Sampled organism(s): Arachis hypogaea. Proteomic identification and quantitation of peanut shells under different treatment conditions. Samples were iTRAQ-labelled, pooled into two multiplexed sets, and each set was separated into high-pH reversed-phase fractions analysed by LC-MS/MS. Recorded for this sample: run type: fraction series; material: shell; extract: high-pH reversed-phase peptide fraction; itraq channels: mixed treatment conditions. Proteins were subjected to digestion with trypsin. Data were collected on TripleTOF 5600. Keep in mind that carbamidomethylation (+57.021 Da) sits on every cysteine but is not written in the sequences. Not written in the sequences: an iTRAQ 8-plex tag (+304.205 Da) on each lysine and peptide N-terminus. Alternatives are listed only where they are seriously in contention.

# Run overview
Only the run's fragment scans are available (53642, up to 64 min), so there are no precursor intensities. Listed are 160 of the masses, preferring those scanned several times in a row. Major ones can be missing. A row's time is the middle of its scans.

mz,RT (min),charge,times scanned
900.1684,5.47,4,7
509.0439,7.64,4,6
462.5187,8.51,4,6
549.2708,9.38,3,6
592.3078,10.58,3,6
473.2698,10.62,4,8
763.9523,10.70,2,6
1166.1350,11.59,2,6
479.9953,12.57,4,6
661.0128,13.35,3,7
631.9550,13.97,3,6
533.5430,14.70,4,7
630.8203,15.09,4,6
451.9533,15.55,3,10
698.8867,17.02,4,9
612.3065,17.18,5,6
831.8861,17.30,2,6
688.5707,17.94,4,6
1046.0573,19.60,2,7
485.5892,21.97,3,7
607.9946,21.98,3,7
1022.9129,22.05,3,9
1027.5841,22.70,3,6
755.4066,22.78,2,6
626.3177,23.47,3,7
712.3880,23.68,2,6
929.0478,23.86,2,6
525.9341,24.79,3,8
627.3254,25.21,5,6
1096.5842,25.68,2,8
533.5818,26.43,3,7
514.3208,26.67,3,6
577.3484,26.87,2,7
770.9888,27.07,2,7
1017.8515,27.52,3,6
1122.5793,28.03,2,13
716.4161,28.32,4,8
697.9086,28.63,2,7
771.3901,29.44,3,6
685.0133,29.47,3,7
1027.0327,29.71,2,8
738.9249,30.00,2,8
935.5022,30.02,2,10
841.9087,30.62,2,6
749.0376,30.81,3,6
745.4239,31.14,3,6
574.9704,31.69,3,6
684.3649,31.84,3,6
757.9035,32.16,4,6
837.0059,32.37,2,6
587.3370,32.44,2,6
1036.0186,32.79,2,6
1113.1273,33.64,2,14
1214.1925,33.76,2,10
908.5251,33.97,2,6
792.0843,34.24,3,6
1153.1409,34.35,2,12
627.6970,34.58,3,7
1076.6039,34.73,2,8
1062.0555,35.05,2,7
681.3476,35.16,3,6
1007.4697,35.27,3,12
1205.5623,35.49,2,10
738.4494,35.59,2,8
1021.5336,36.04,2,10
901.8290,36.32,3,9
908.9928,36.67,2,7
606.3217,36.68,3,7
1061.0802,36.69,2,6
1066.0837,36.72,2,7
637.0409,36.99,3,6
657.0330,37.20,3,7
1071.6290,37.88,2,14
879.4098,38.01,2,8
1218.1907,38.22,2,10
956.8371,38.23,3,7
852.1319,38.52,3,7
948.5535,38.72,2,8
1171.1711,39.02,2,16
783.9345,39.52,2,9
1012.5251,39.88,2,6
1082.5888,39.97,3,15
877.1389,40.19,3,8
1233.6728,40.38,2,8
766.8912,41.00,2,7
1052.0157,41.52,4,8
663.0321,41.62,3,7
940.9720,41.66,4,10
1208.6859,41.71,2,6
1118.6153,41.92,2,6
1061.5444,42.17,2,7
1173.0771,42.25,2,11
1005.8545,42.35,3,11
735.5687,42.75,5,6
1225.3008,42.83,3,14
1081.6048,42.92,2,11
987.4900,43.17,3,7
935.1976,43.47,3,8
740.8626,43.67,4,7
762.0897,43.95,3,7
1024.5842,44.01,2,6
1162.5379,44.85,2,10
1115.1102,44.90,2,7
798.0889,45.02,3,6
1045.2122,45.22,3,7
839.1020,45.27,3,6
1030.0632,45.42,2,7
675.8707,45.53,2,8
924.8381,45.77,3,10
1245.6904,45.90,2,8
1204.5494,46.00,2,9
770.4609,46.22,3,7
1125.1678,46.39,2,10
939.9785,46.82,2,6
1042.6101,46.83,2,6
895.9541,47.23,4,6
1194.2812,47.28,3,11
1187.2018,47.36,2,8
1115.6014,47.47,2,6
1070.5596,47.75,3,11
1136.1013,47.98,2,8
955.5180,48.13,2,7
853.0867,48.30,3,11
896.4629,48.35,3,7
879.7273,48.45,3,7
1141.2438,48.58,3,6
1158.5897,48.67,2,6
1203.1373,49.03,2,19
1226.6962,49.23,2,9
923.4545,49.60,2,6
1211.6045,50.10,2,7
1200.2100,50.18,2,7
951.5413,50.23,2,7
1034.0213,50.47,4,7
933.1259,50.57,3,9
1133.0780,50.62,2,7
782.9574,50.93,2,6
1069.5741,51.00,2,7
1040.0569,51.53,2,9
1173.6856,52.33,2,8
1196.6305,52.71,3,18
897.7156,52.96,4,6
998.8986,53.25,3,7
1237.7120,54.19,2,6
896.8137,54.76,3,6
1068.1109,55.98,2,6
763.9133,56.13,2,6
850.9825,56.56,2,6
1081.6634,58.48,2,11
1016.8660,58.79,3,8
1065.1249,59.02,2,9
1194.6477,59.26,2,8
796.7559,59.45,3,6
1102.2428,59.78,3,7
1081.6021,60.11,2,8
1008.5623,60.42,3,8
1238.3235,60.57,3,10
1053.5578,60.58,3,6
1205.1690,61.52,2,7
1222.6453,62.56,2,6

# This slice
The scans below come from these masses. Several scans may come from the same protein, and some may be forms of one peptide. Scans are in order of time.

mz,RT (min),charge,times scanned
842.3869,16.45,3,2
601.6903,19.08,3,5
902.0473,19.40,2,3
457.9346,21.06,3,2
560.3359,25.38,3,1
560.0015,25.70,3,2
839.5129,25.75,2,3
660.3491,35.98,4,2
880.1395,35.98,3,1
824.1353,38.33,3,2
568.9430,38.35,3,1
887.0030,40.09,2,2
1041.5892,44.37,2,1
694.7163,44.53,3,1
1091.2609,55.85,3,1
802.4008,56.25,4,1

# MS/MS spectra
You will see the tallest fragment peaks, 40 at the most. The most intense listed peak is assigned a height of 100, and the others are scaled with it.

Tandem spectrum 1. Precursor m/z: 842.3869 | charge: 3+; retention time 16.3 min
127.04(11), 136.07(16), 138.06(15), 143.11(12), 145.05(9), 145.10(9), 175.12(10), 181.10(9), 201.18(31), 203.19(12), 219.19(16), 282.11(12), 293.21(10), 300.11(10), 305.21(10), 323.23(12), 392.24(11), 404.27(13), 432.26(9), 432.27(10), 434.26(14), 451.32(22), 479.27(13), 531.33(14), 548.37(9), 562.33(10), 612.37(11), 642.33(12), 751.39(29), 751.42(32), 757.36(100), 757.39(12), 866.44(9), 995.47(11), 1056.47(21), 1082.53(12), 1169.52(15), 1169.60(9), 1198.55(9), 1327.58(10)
Peaks accounted for:
136.07  imm(Y)
175.12  y1
392.24  b1
432.26  y4
479.27  b2
531.33  y5
642.33  b3
751.42  y7
757.36  b4
866.44  y8
995.47  y9
1056.47  b7
1082.53  y10
1169.52  y11
1198.55  b9
Interpretation: SSYDPSDAAGTSSEDGYVGLSR
Confidence in the match: almost certain, 99%

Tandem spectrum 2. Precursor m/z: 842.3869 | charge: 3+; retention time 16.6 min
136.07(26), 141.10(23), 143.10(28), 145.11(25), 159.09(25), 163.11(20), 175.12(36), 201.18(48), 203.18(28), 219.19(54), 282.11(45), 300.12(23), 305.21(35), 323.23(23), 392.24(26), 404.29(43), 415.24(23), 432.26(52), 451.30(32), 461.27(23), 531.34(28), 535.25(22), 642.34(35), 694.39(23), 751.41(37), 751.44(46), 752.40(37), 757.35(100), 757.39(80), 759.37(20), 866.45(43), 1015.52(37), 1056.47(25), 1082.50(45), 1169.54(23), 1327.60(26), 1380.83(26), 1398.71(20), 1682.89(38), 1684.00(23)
The same precursor as scan 1 and at about the same time. The peaks in common include scan 1's b3, b4, b7, y1, y4, y7, y8 and y11.
Peaks accounted for:
136.07  imm(Y)
175.12  y1
282.11  DPS-H2O internal
300.12  DPS internal
392.24  b1
415.24  y4-NH3
432.26  y4
461.27  b2-H2O
642.34  b3
694.39  y6
751.41  y7
757.35  b4
866.45  y8
1056.47  b7
1082.50  y10
1169.54  y11
1327.60  y13
Interpretation: SSYDPSDAAGTSSEDGYVGLSR
Confidence in the match: almost certain, 99%

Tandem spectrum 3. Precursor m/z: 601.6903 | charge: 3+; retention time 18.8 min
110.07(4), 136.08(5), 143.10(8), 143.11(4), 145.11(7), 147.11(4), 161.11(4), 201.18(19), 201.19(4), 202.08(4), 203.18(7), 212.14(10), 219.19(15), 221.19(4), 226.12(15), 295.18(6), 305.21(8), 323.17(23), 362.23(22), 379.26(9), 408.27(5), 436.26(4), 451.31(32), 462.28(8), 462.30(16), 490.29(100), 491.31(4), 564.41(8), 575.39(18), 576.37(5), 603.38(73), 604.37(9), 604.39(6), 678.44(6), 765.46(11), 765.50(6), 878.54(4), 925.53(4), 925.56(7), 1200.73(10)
Peaks accounted for:
202.08  SN internal
226.12  PQ internal
305.21  intact tag
362.23  b1
451.31  y1
462.30  a2
490.29  b2
564.41  y2
575.39  a3
603.38  b3
678.44  y3
765.46  y4
878.54  y5
925.53  b6
1200.73  y8
Interpretation: GQIPPQISNLK
Confidence in the match: almost certain, 99%

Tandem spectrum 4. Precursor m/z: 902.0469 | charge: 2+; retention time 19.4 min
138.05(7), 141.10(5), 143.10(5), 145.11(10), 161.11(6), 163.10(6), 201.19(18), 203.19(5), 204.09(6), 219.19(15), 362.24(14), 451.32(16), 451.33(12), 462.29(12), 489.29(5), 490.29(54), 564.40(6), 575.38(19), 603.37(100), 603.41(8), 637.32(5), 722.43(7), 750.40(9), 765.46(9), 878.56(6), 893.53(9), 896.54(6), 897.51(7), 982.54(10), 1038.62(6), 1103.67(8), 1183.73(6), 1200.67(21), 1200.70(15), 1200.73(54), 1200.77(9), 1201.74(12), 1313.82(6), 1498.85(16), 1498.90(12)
Same neutral mass as scan 3, at another charge. Shared peaks include that scan's b1, b2, b3, y1, y2, y4 and y8.
Peaks accounted for:
362.24  b1
451.32  y1
462.29  a2
490.29  b2
564.40  y2
575.38  a3
603.37  b3
765.46  y4
878.56  y5
893.53  precursor-NH3++
1038.62  b7
1103.67  y7
1200.73  y8
1313.82  y9
Interpretation: GQIPPQISNLK
Confidence in the match: almost certain, 99%

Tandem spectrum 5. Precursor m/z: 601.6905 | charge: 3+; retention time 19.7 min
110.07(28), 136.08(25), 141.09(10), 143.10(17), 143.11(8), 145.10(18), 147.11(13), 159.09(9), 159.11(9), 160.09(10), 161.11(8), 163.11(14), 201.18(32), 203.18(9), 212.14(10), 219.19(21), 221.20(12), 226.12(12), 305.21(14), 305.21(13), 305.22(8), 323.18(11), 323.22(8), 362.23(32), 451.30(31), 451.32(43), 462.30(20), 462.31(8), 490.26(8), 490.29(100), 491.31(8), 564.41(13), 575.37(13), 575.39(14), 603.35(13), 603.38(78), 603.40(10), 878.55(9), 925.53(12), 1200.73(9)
Same precursor as scan 3. The peaks in common include that scan's b1, b2, b3, b6, y1, y2, y5 and y8.
Peaks accounted for:
226.12  PQ internal
305.21  intact tag
362.23  b1
451.32  y1
462.30  a2
490.29  b2
564.41  y2
575.39  a3
603.38  b3
878.55  y5
925.53  b6
1200.73  y8
Interpretation: GQIPPQISNLK
Confidence in the match: almost certain, 99%

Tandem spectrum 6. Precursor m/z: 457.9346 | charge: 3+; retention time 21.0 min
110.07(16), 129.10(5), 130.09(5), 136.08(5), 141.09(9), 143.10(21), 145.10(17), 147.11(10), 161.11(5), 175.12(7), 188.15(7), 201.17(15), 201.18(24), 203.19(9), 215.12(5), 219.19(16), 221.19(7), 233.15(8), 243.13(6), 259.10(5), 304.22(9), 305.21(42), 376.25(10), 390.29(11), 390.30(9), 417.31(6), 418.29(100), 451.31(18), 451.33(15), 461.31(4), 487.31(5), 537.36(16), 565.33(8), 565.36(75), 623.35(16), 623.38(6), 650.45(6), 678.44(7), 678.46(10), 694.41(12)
Peaks accounted for:
110.07  imm(H)
175.12  y1
390.30  a1
418.29  b1
Interpretation: LHELLEASR
Confidence in the match: about even, 45%
Could also be: none of these (about even, 55%)

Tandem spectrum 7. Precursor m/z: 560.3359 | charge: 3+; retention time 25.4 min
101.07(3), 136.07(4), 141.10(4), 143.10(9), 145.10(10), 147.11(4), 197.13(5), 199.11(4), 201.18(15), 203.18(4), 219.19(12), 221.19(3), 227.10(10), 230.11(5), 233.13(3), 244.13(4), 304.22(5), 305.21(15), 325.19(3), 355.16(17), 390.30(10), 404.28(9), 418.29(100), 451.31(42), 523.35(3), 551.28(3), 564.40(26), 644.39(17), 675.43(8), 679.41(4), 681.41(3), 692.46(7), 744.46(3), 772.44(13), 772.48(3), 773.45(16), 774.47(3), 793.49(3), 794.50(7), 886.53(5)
Peaks accounted for:
101.07  imm(Q)
199.11  PE-CO internal
227.10  PE internal
230.11  TQ internal
305.21  intact tag
355.16  PEQ internal
390.30  a1
418.29  b1
451.31  y1
564.40  y2
644.39  b3
675.43  y3-NH3
692.46  y3
772.44  b4
773.45  b4 13C
793.49  y4
794.50  y4 13C
Interpretation: LPEQLTQLK as its M+1 isotope
Confidence in the match: highly likely, 85%
Could also be: none of these (less likely, 15%)

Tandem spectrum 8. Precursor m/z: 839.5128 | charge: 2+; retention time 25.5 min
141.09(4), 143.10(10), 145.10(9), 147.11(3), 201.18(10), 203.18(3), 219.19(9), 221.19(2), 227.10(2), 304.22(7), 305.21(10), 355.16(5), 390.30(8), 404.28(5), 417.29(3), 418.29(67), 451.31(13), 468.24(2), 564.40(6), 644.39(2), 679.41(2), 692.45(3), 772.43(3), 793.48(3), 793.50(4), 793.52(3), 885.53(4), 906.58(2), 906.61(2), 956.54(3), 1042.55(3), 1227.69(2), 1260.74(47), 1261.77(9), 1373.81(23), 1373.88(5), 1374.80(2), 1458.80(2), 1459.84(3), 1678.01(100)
Peaks accounted for:
305.21  intact tag
355.16  PEQ internal
390.30  a1
418.29  b1
451.31  y1
468.24  PEQL internal
564.40  y2
644.39  b3
692.45  y3
793.50  y4
885.53  b5
906.58  y5
1260.74  y8
1678.01  precursor
Interpretation: LPEQLTQLK
Confidence in the match: almost certain, 99%

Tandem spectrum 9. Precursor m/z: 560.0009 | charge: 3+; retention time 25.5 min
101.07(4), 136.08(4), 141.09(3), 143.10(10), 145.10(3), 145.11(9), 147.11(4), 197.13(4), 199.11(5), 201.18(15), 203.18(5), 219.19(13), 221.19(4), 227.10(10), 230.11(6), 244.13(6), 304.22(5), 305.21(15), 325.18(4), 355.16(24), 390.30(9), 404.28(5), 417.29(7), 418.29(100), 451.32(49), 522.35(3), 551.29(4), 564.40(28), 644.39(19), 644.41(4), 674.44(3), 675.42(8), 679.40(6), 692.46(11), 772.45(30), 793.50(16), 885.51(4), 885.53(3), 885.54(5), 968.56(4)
Same neutral mass as scan 8, at another charge and at about the same time. Shared peaks include that scan's b1, b3, b5, y1, y2, y3 and y4.
Peaks accounted for:
101.07  imm(Q)
199.11  PE-CO internal
227.10  PE internal
230.11  TQ internal
305.21  intact tag
390.30  a1
418.29  b1
451.32  y1
564.40  y2
644.39  b3
674.44  y3-H2O
675.42  y3-NH3
692.46  y3
772.45  b4
793.50  y4
885.53  b5
968.56  b6-H2O
Interpretation: LPEQLTQLK
Confidence in the match: almost certain, 99%

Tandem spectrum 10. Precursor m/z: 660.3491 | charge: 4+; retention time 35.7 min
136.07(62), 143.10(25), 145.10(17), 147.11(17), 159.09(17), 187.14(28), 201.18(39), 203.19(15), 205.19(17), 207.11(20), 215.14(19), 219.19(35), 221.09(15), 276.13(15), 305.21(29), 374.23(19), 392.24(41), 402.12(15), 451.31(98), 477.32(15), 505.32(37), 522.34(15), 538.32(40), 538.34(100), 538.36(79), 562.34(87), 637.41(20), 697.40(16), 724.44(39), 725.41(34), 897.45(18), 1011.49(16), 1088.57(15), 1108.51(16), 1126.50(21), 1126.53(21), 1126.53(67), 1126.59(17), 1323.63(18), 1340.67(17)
Peaks accounted for:
136.07  imm(Y)
215.14  IT internal
221.09  GY internal
276.13  FQ internal
305.21  intact tag
392.24  b1
402.12  GDND internal
451.31  y1
505.32  b2
538.34  y2
562.34  b3
637.41  y3
724.44  y4
725.41  b4
897.45  b6
1011.49  b7
1108.51  b8-H2O
1126.53  b8
1323.63  b10-NH3
1340.67  b10
Interpretation: SLGYGDNDITLVSFQSVSK
Confidence in the match: almost certain, 99%

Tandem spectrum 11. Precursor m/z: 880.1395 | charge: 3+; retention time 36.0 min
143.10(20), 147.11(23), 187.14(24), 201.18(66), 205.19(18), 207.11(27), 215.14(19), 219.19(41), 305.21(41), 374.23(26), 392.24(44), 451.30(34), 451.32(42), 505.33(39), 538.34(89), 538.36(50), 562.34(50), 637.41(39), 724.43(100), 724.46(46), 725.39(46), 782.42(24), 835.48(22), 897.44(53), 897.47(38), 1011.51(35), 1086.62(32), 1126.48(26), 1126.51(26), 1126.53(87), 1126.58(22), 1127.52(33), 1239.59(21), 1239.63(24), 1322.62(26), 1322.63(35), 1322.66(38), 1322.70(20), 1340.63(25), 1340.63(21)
Same neutral mass as scan 10, at another charge and at about the same time. The peaks in common include scan 10's b2, b6, b7, b8, y1, y2, y3 and y4.
Peaks accounted for:
451.32  y1
505.33  b2
538.34  y2
637.41  y3
724.46  y4
782.42  b5
835.48  y5-NH3
897.47  b6
1011.51  b7
1086.62  y7
1126.53  b8
1239.63  b9
1322.66  b10-H2O
Interpretation: SLGYGDNDITLVSFQSVSK
Confidence in the match: almost certain, 99%

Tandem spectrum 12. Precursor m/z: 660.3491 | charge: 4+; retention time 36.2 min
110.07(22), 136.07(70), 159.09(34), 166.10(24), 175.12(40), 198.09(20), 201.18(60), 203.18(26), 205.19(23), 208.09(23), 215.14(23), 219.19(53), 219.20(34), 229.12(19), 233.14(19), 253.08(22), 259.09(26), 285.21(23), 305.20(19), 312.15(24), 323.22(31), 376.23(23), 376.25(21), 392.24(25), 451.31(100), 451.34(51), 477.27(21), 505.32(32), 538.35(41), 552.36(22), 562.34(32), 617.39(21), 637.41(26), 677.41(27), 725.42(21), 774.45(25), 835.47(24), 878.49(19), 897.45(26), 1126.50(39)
The same precursor as scan 10 and at about the same time. The peaks in common include that scan's b1, b2, b3, b4, b6, y1, y2 and y3.
Peaks accounted for:
136.07  imm(Y)
392.24  b1
451.31  y1
505.32  b2
538.35  y2
562.34  b3
637.41  y3
725.42  b4
835.47  y5-NH3
897.45  b6
1126.50  b8
Interpretation: SLGYGDNDITLVSFQSVSK
Confidence in the match: highly likely, 90%

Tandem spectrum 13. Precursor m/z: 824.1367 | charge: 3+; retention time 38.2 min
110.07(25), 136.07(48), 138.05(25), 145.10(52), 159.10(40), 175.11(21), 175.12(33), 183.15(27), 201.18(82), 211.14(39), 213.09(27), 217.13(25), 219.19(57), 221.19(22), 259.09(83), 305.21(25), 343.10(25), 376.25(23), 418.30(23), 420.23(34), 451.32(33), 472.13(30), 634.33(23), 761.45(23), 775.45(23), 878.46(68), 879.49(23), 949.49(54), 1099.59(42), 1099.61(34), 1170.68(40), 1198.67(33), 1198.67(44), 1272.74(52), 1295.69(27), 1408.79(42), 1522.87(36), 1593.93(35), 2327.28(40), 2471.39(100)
Peaks accounted for:
175.12  y1
376.25  b1
761.45  b11++
775.45  b4
878.46  y8
1099.61  b7
1198.67  b8
1272.74  y12
Interpretation: AENRPLNVPLIAPFTIASSR
Confidence in the match: highly likely, 90%

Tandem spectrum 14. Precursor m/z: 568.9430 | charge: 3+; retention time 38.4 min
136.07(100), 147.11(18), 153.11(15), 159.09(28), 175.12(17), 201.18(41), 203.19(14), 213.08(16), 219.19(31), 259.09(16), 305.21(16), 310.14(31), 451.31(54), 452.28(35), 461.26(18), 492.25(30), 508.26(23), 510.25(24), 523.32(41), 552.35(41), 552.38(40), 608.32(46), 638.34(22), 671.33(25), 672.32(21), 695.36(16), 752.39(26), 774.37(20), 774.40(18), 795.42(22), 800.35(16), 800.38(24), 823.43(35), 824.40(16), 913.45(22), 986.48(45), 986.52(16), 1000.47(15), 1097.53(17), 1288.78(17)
Peaks accounted for:
136.07  imm(Y)
159.09  imm(W)
305.21  intact tag
461.26  b2-H2O
508.26  y3
608.32  b3
671.33  y4
774.40  b5-H2O
800.38  y5
913.45  y6
1000.47  y7
1097.53  y8
Interpretation: SSEPSLEYWFR
Confidence in the match: almost certain, 99%

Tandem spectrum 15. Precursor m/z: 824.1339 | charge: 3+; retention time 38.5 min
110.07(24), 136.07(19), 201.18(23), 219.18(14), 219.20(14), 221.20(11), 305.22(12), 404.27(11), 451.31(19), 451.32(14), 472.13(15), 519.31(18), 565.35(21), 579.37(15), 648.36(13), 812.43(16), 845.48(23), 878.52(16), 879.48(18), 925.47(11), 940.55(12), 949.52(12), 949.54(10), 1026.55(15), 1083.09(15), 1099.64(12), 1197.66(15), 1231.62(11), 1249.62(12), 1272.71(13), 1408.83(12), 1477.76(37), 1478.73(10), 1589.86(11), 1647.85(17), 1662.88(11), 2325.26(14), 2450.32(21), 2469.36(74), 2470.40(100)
Peaks accounted for:
305.22  intact tag
949.52  y9
1099.64  b7
1272.71  y12
1408.83  b10
2470.40  precursor
Interpretation: AENRPLNVPLIAPFTIASSR
Confidence in the match: about even, 60%
Could also be: QKASEDPSLDVAVAK (less likely, 10%); none of these (less likely, 30%)
The fragments do not clearly separate these candidates.

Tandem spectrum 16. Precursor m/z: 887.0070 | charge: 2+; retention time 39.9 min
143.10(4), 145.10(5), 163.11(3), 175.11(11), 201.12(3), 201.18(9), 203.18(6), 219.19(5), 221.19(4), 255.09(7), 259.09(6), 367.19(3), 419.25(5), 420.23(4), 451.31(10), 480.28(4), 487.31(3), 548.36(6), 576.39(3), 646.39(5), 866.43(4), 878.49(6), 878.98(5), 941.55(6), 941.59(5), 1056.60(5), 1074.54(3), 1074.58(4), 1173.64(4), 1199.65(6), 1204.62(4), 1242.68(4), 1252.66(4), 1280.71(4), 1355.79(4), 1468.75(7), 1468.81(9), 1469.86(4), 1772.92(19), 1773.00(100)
Peaks accounted for:
419.25  b1
487.31  y4
646.39  b3
878.49  precursor-NH3++
941.59  y8
1056.60  y9
1074.58  b7
1173.64  b8
1468.81  b11-NH3
Interpretation: NLNADIEVLQAIR
Confidence in the match: highly likely, 90%

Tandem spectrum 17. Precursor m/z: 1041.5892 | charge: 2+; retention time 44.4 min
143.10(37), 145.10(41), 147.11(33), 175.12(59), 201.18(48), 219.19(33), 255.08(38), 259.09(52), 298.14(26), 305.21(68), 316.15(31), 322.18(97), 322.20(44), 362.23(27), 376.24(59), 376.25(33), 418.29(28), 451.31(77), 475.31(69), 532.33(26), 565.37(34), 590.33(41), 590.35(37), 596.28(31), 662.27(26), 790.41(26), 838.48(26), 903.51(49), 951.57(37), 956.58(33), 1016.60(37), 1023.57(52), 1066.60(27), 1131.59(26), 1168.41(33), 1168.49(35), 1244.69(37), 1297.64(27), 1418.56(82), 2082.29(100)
Peaks accounted for:
298.14  DLS-H2O internal
305.21  intact tag
316.15  DLS internal
362.23  b1
475.31  b2
565.37  y2
590.33  y7++
590.35  b3
838.48  y4
903.51  b6
951.57  y5
1016.60  b7
1066.60  y6
1244.69  b9
Interpretation: GLDAELLDLSWNK
Confidence in the match: almost certain, 99%

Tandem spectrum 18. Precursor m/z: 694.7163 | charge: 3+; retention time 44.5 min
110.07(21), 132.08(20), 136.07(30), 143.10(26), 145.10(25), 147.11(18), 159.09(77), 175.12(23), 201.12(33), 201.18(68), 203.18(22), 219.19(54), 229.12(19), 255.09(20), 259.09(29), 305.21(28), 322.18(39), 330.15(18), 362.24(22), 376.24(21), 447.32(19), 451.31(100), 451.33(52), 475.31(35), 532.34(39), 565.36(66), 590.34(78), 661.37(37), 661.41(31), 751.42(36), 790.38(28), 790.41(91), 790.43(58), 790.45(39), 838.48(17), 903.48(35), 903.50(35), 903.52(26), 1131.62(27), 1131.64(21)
The same neutral mass as scan 17, in a different charge state and at about the same time. Shared peaks include scan 17's b1, b2, b3, b6, y2 and y4.
Peaks accounted for:
159.09  imm(W)
305.21  intact tag
362.24  b1
447.32  a2
475.31  b2
565.36  y2
590.34  b3
661.37  b4
751.42  y3
790.43  b5
838.48  y4
903.50  b6
1131.62  b8
Interpretation: GLDAELLDLSWNK
Confidence in the match: almost certain, 99%

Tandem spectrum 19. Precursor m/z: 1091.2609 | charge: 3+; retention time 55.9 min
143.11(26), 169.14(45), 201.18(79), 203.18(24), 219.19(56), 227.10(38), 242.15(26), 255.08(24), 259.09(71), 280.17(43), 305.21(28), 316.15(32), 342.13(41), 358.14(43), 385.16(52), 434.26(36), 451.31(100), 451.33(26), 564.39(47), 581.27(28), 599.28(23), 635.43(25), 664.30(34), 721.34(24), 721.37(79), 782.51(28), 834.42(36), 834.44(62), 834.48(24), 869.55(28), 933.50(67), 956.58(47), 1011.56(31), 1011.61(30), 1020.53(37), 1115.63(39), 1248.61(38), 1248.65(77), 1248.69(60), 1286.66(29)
Peaks accounted for:
305.21  intact tag
342.13  DPE internal
358.14  PEM internal
434.26  b1
721.37  b4
782.51  y4
834.44  b5
869.55  y5
933.50  b6
956.58  y6
1115.63  b8-H2O
1248.65  b9
Interpretation: ETGELVSLDPEMLQLQEVSSFALK
Confidence in the match: highly likely, 90%

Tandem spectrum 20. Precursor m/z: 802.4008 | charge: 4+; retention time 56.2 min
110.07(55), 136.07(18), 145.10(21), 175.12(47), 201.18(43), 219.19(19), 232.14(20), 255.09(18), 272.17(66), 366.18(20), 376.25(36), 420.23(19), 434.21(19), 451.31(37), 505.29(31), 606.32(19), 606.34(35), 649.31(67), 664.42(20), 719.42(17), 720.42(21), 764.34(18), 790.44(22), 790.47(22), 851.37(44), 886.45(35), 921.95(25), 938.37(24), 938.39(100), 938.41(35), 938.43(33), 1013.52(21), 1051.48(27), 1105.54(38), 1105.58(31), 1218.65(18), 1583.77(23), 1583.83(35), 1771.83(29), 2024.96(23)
Peaks accounted for:
110.07  imm(H)
175.12  y1
232.14  y2
376.25  b1
505.29  b2
606.34  b3
649.31  y6
719.42  b4
764.34  y7
790.47  b5
851.37  y8
886.45  b14++
921.95  b15++
938.39  y9
938.43  y18++
1051.48  y10
1105.58  b8
1218.65  b9
1583.83  b12
Interpretation: AETIAAEDILHDMGAISIISSDSQAMGR
Confidence in the match: almost certain, 99%

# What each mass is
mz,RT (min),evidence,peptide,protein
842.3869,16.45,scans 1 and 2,SSYDPSDAAGTSSEDGYVGLSR,TOG domain-containing protein (A0A445AG87)
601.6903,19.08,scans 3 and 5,GQIPPQISNLK,Leucine-rich repeat-containing N-terminal plant-type domain-containing protein (A0A445DM99)
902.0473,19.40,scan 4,GQIPPQISNLK,Leucine-rich repeat-containing N-terminal plant-type domain-containing protein (A0A445DM99)
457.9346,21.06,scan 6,LHELLEASR (only a guess),"TOG domain-containing protein (A0A445AG87), if the peptide is right"
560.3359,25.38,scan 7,LPEQLTQLK as its M+1 isotope,Leucine-rich repeat-containing N-terminal plant-type domain-containing protein (A0A445DM99)
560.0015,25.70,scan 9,LPEQLTQLK,Leucine-rich repeat-containing N-terminal plant-type domain-containing protein (A0A445DM99)
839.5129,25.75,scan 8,LPEQLTQLK,Leucine-rich repeat-containing N-terminal plant-type domain-containing protein (A0A445DM99)
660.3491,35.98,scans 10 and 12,SLGYGDNDITLVSFQSVSK,alanine transaminase (A0A445EHH3)
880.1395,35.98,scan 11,SLGYGDNDITLVSFQSVSK,alanine transaminase (A0A445EHH3)
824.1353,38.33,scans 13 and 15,AENRPLNVPLIAPFTIASSR,Dipeptide epimerase (A0A444ZSH0)
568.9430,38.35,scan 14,SSEPSLEYWFR,EF-hand domain-containing protein (A0A444XQJ0)
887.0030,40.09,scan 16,NLNADIEVLQAIR,Dipeptide epimerase (A0A444ZSH0)
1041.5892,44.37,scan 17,GLDAELLDLSWNK,Leucine-rich repeat-containing N-terminal plant-type domain-containing protein (A0A445DM99)
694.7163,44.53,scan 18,GLDAELLDLSWNK,Leucine-rich repeat-containing N-terminal plant-type domain-containing protein (A0A445DM99)
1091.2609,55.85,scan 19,ETGELVSLDPEMLQLQEVSSFALK,EF-hand domain-containing protein (A0A444XQJ0)
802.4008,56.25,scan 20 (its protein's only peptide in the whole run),AETIAAEDILHDMGAISIISSDSQAMGR,urease (A0A445B9Q6) (rests on one peptide)

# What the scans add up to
- Scans 3, 4, 5, 7, 8, 9, 17 and 18: 3 peptides of Leucine-rich repeat-containing N-terminal plant-type domain-containing protein (Ahy_A03g010486, A0A445DM99). These scans cover residues 116-126, 222-234 and 286-294 of its 342 residues.
- Scans 13 and 16: 2 peptides of Dipeptide epimerase (Ahy_B03g061924, A0A444ZSH0). These scans cover residues 85-104 and 246-258 of its 443 residues. Scan 15 may belong here too.
- Scans 14 and 19: 2 peptides of EF-hand domain-containing protein (Ahy_B09g097843, A0A444XQJ0). These scans cover residues 5-28 and 391-401 of its 539 residues.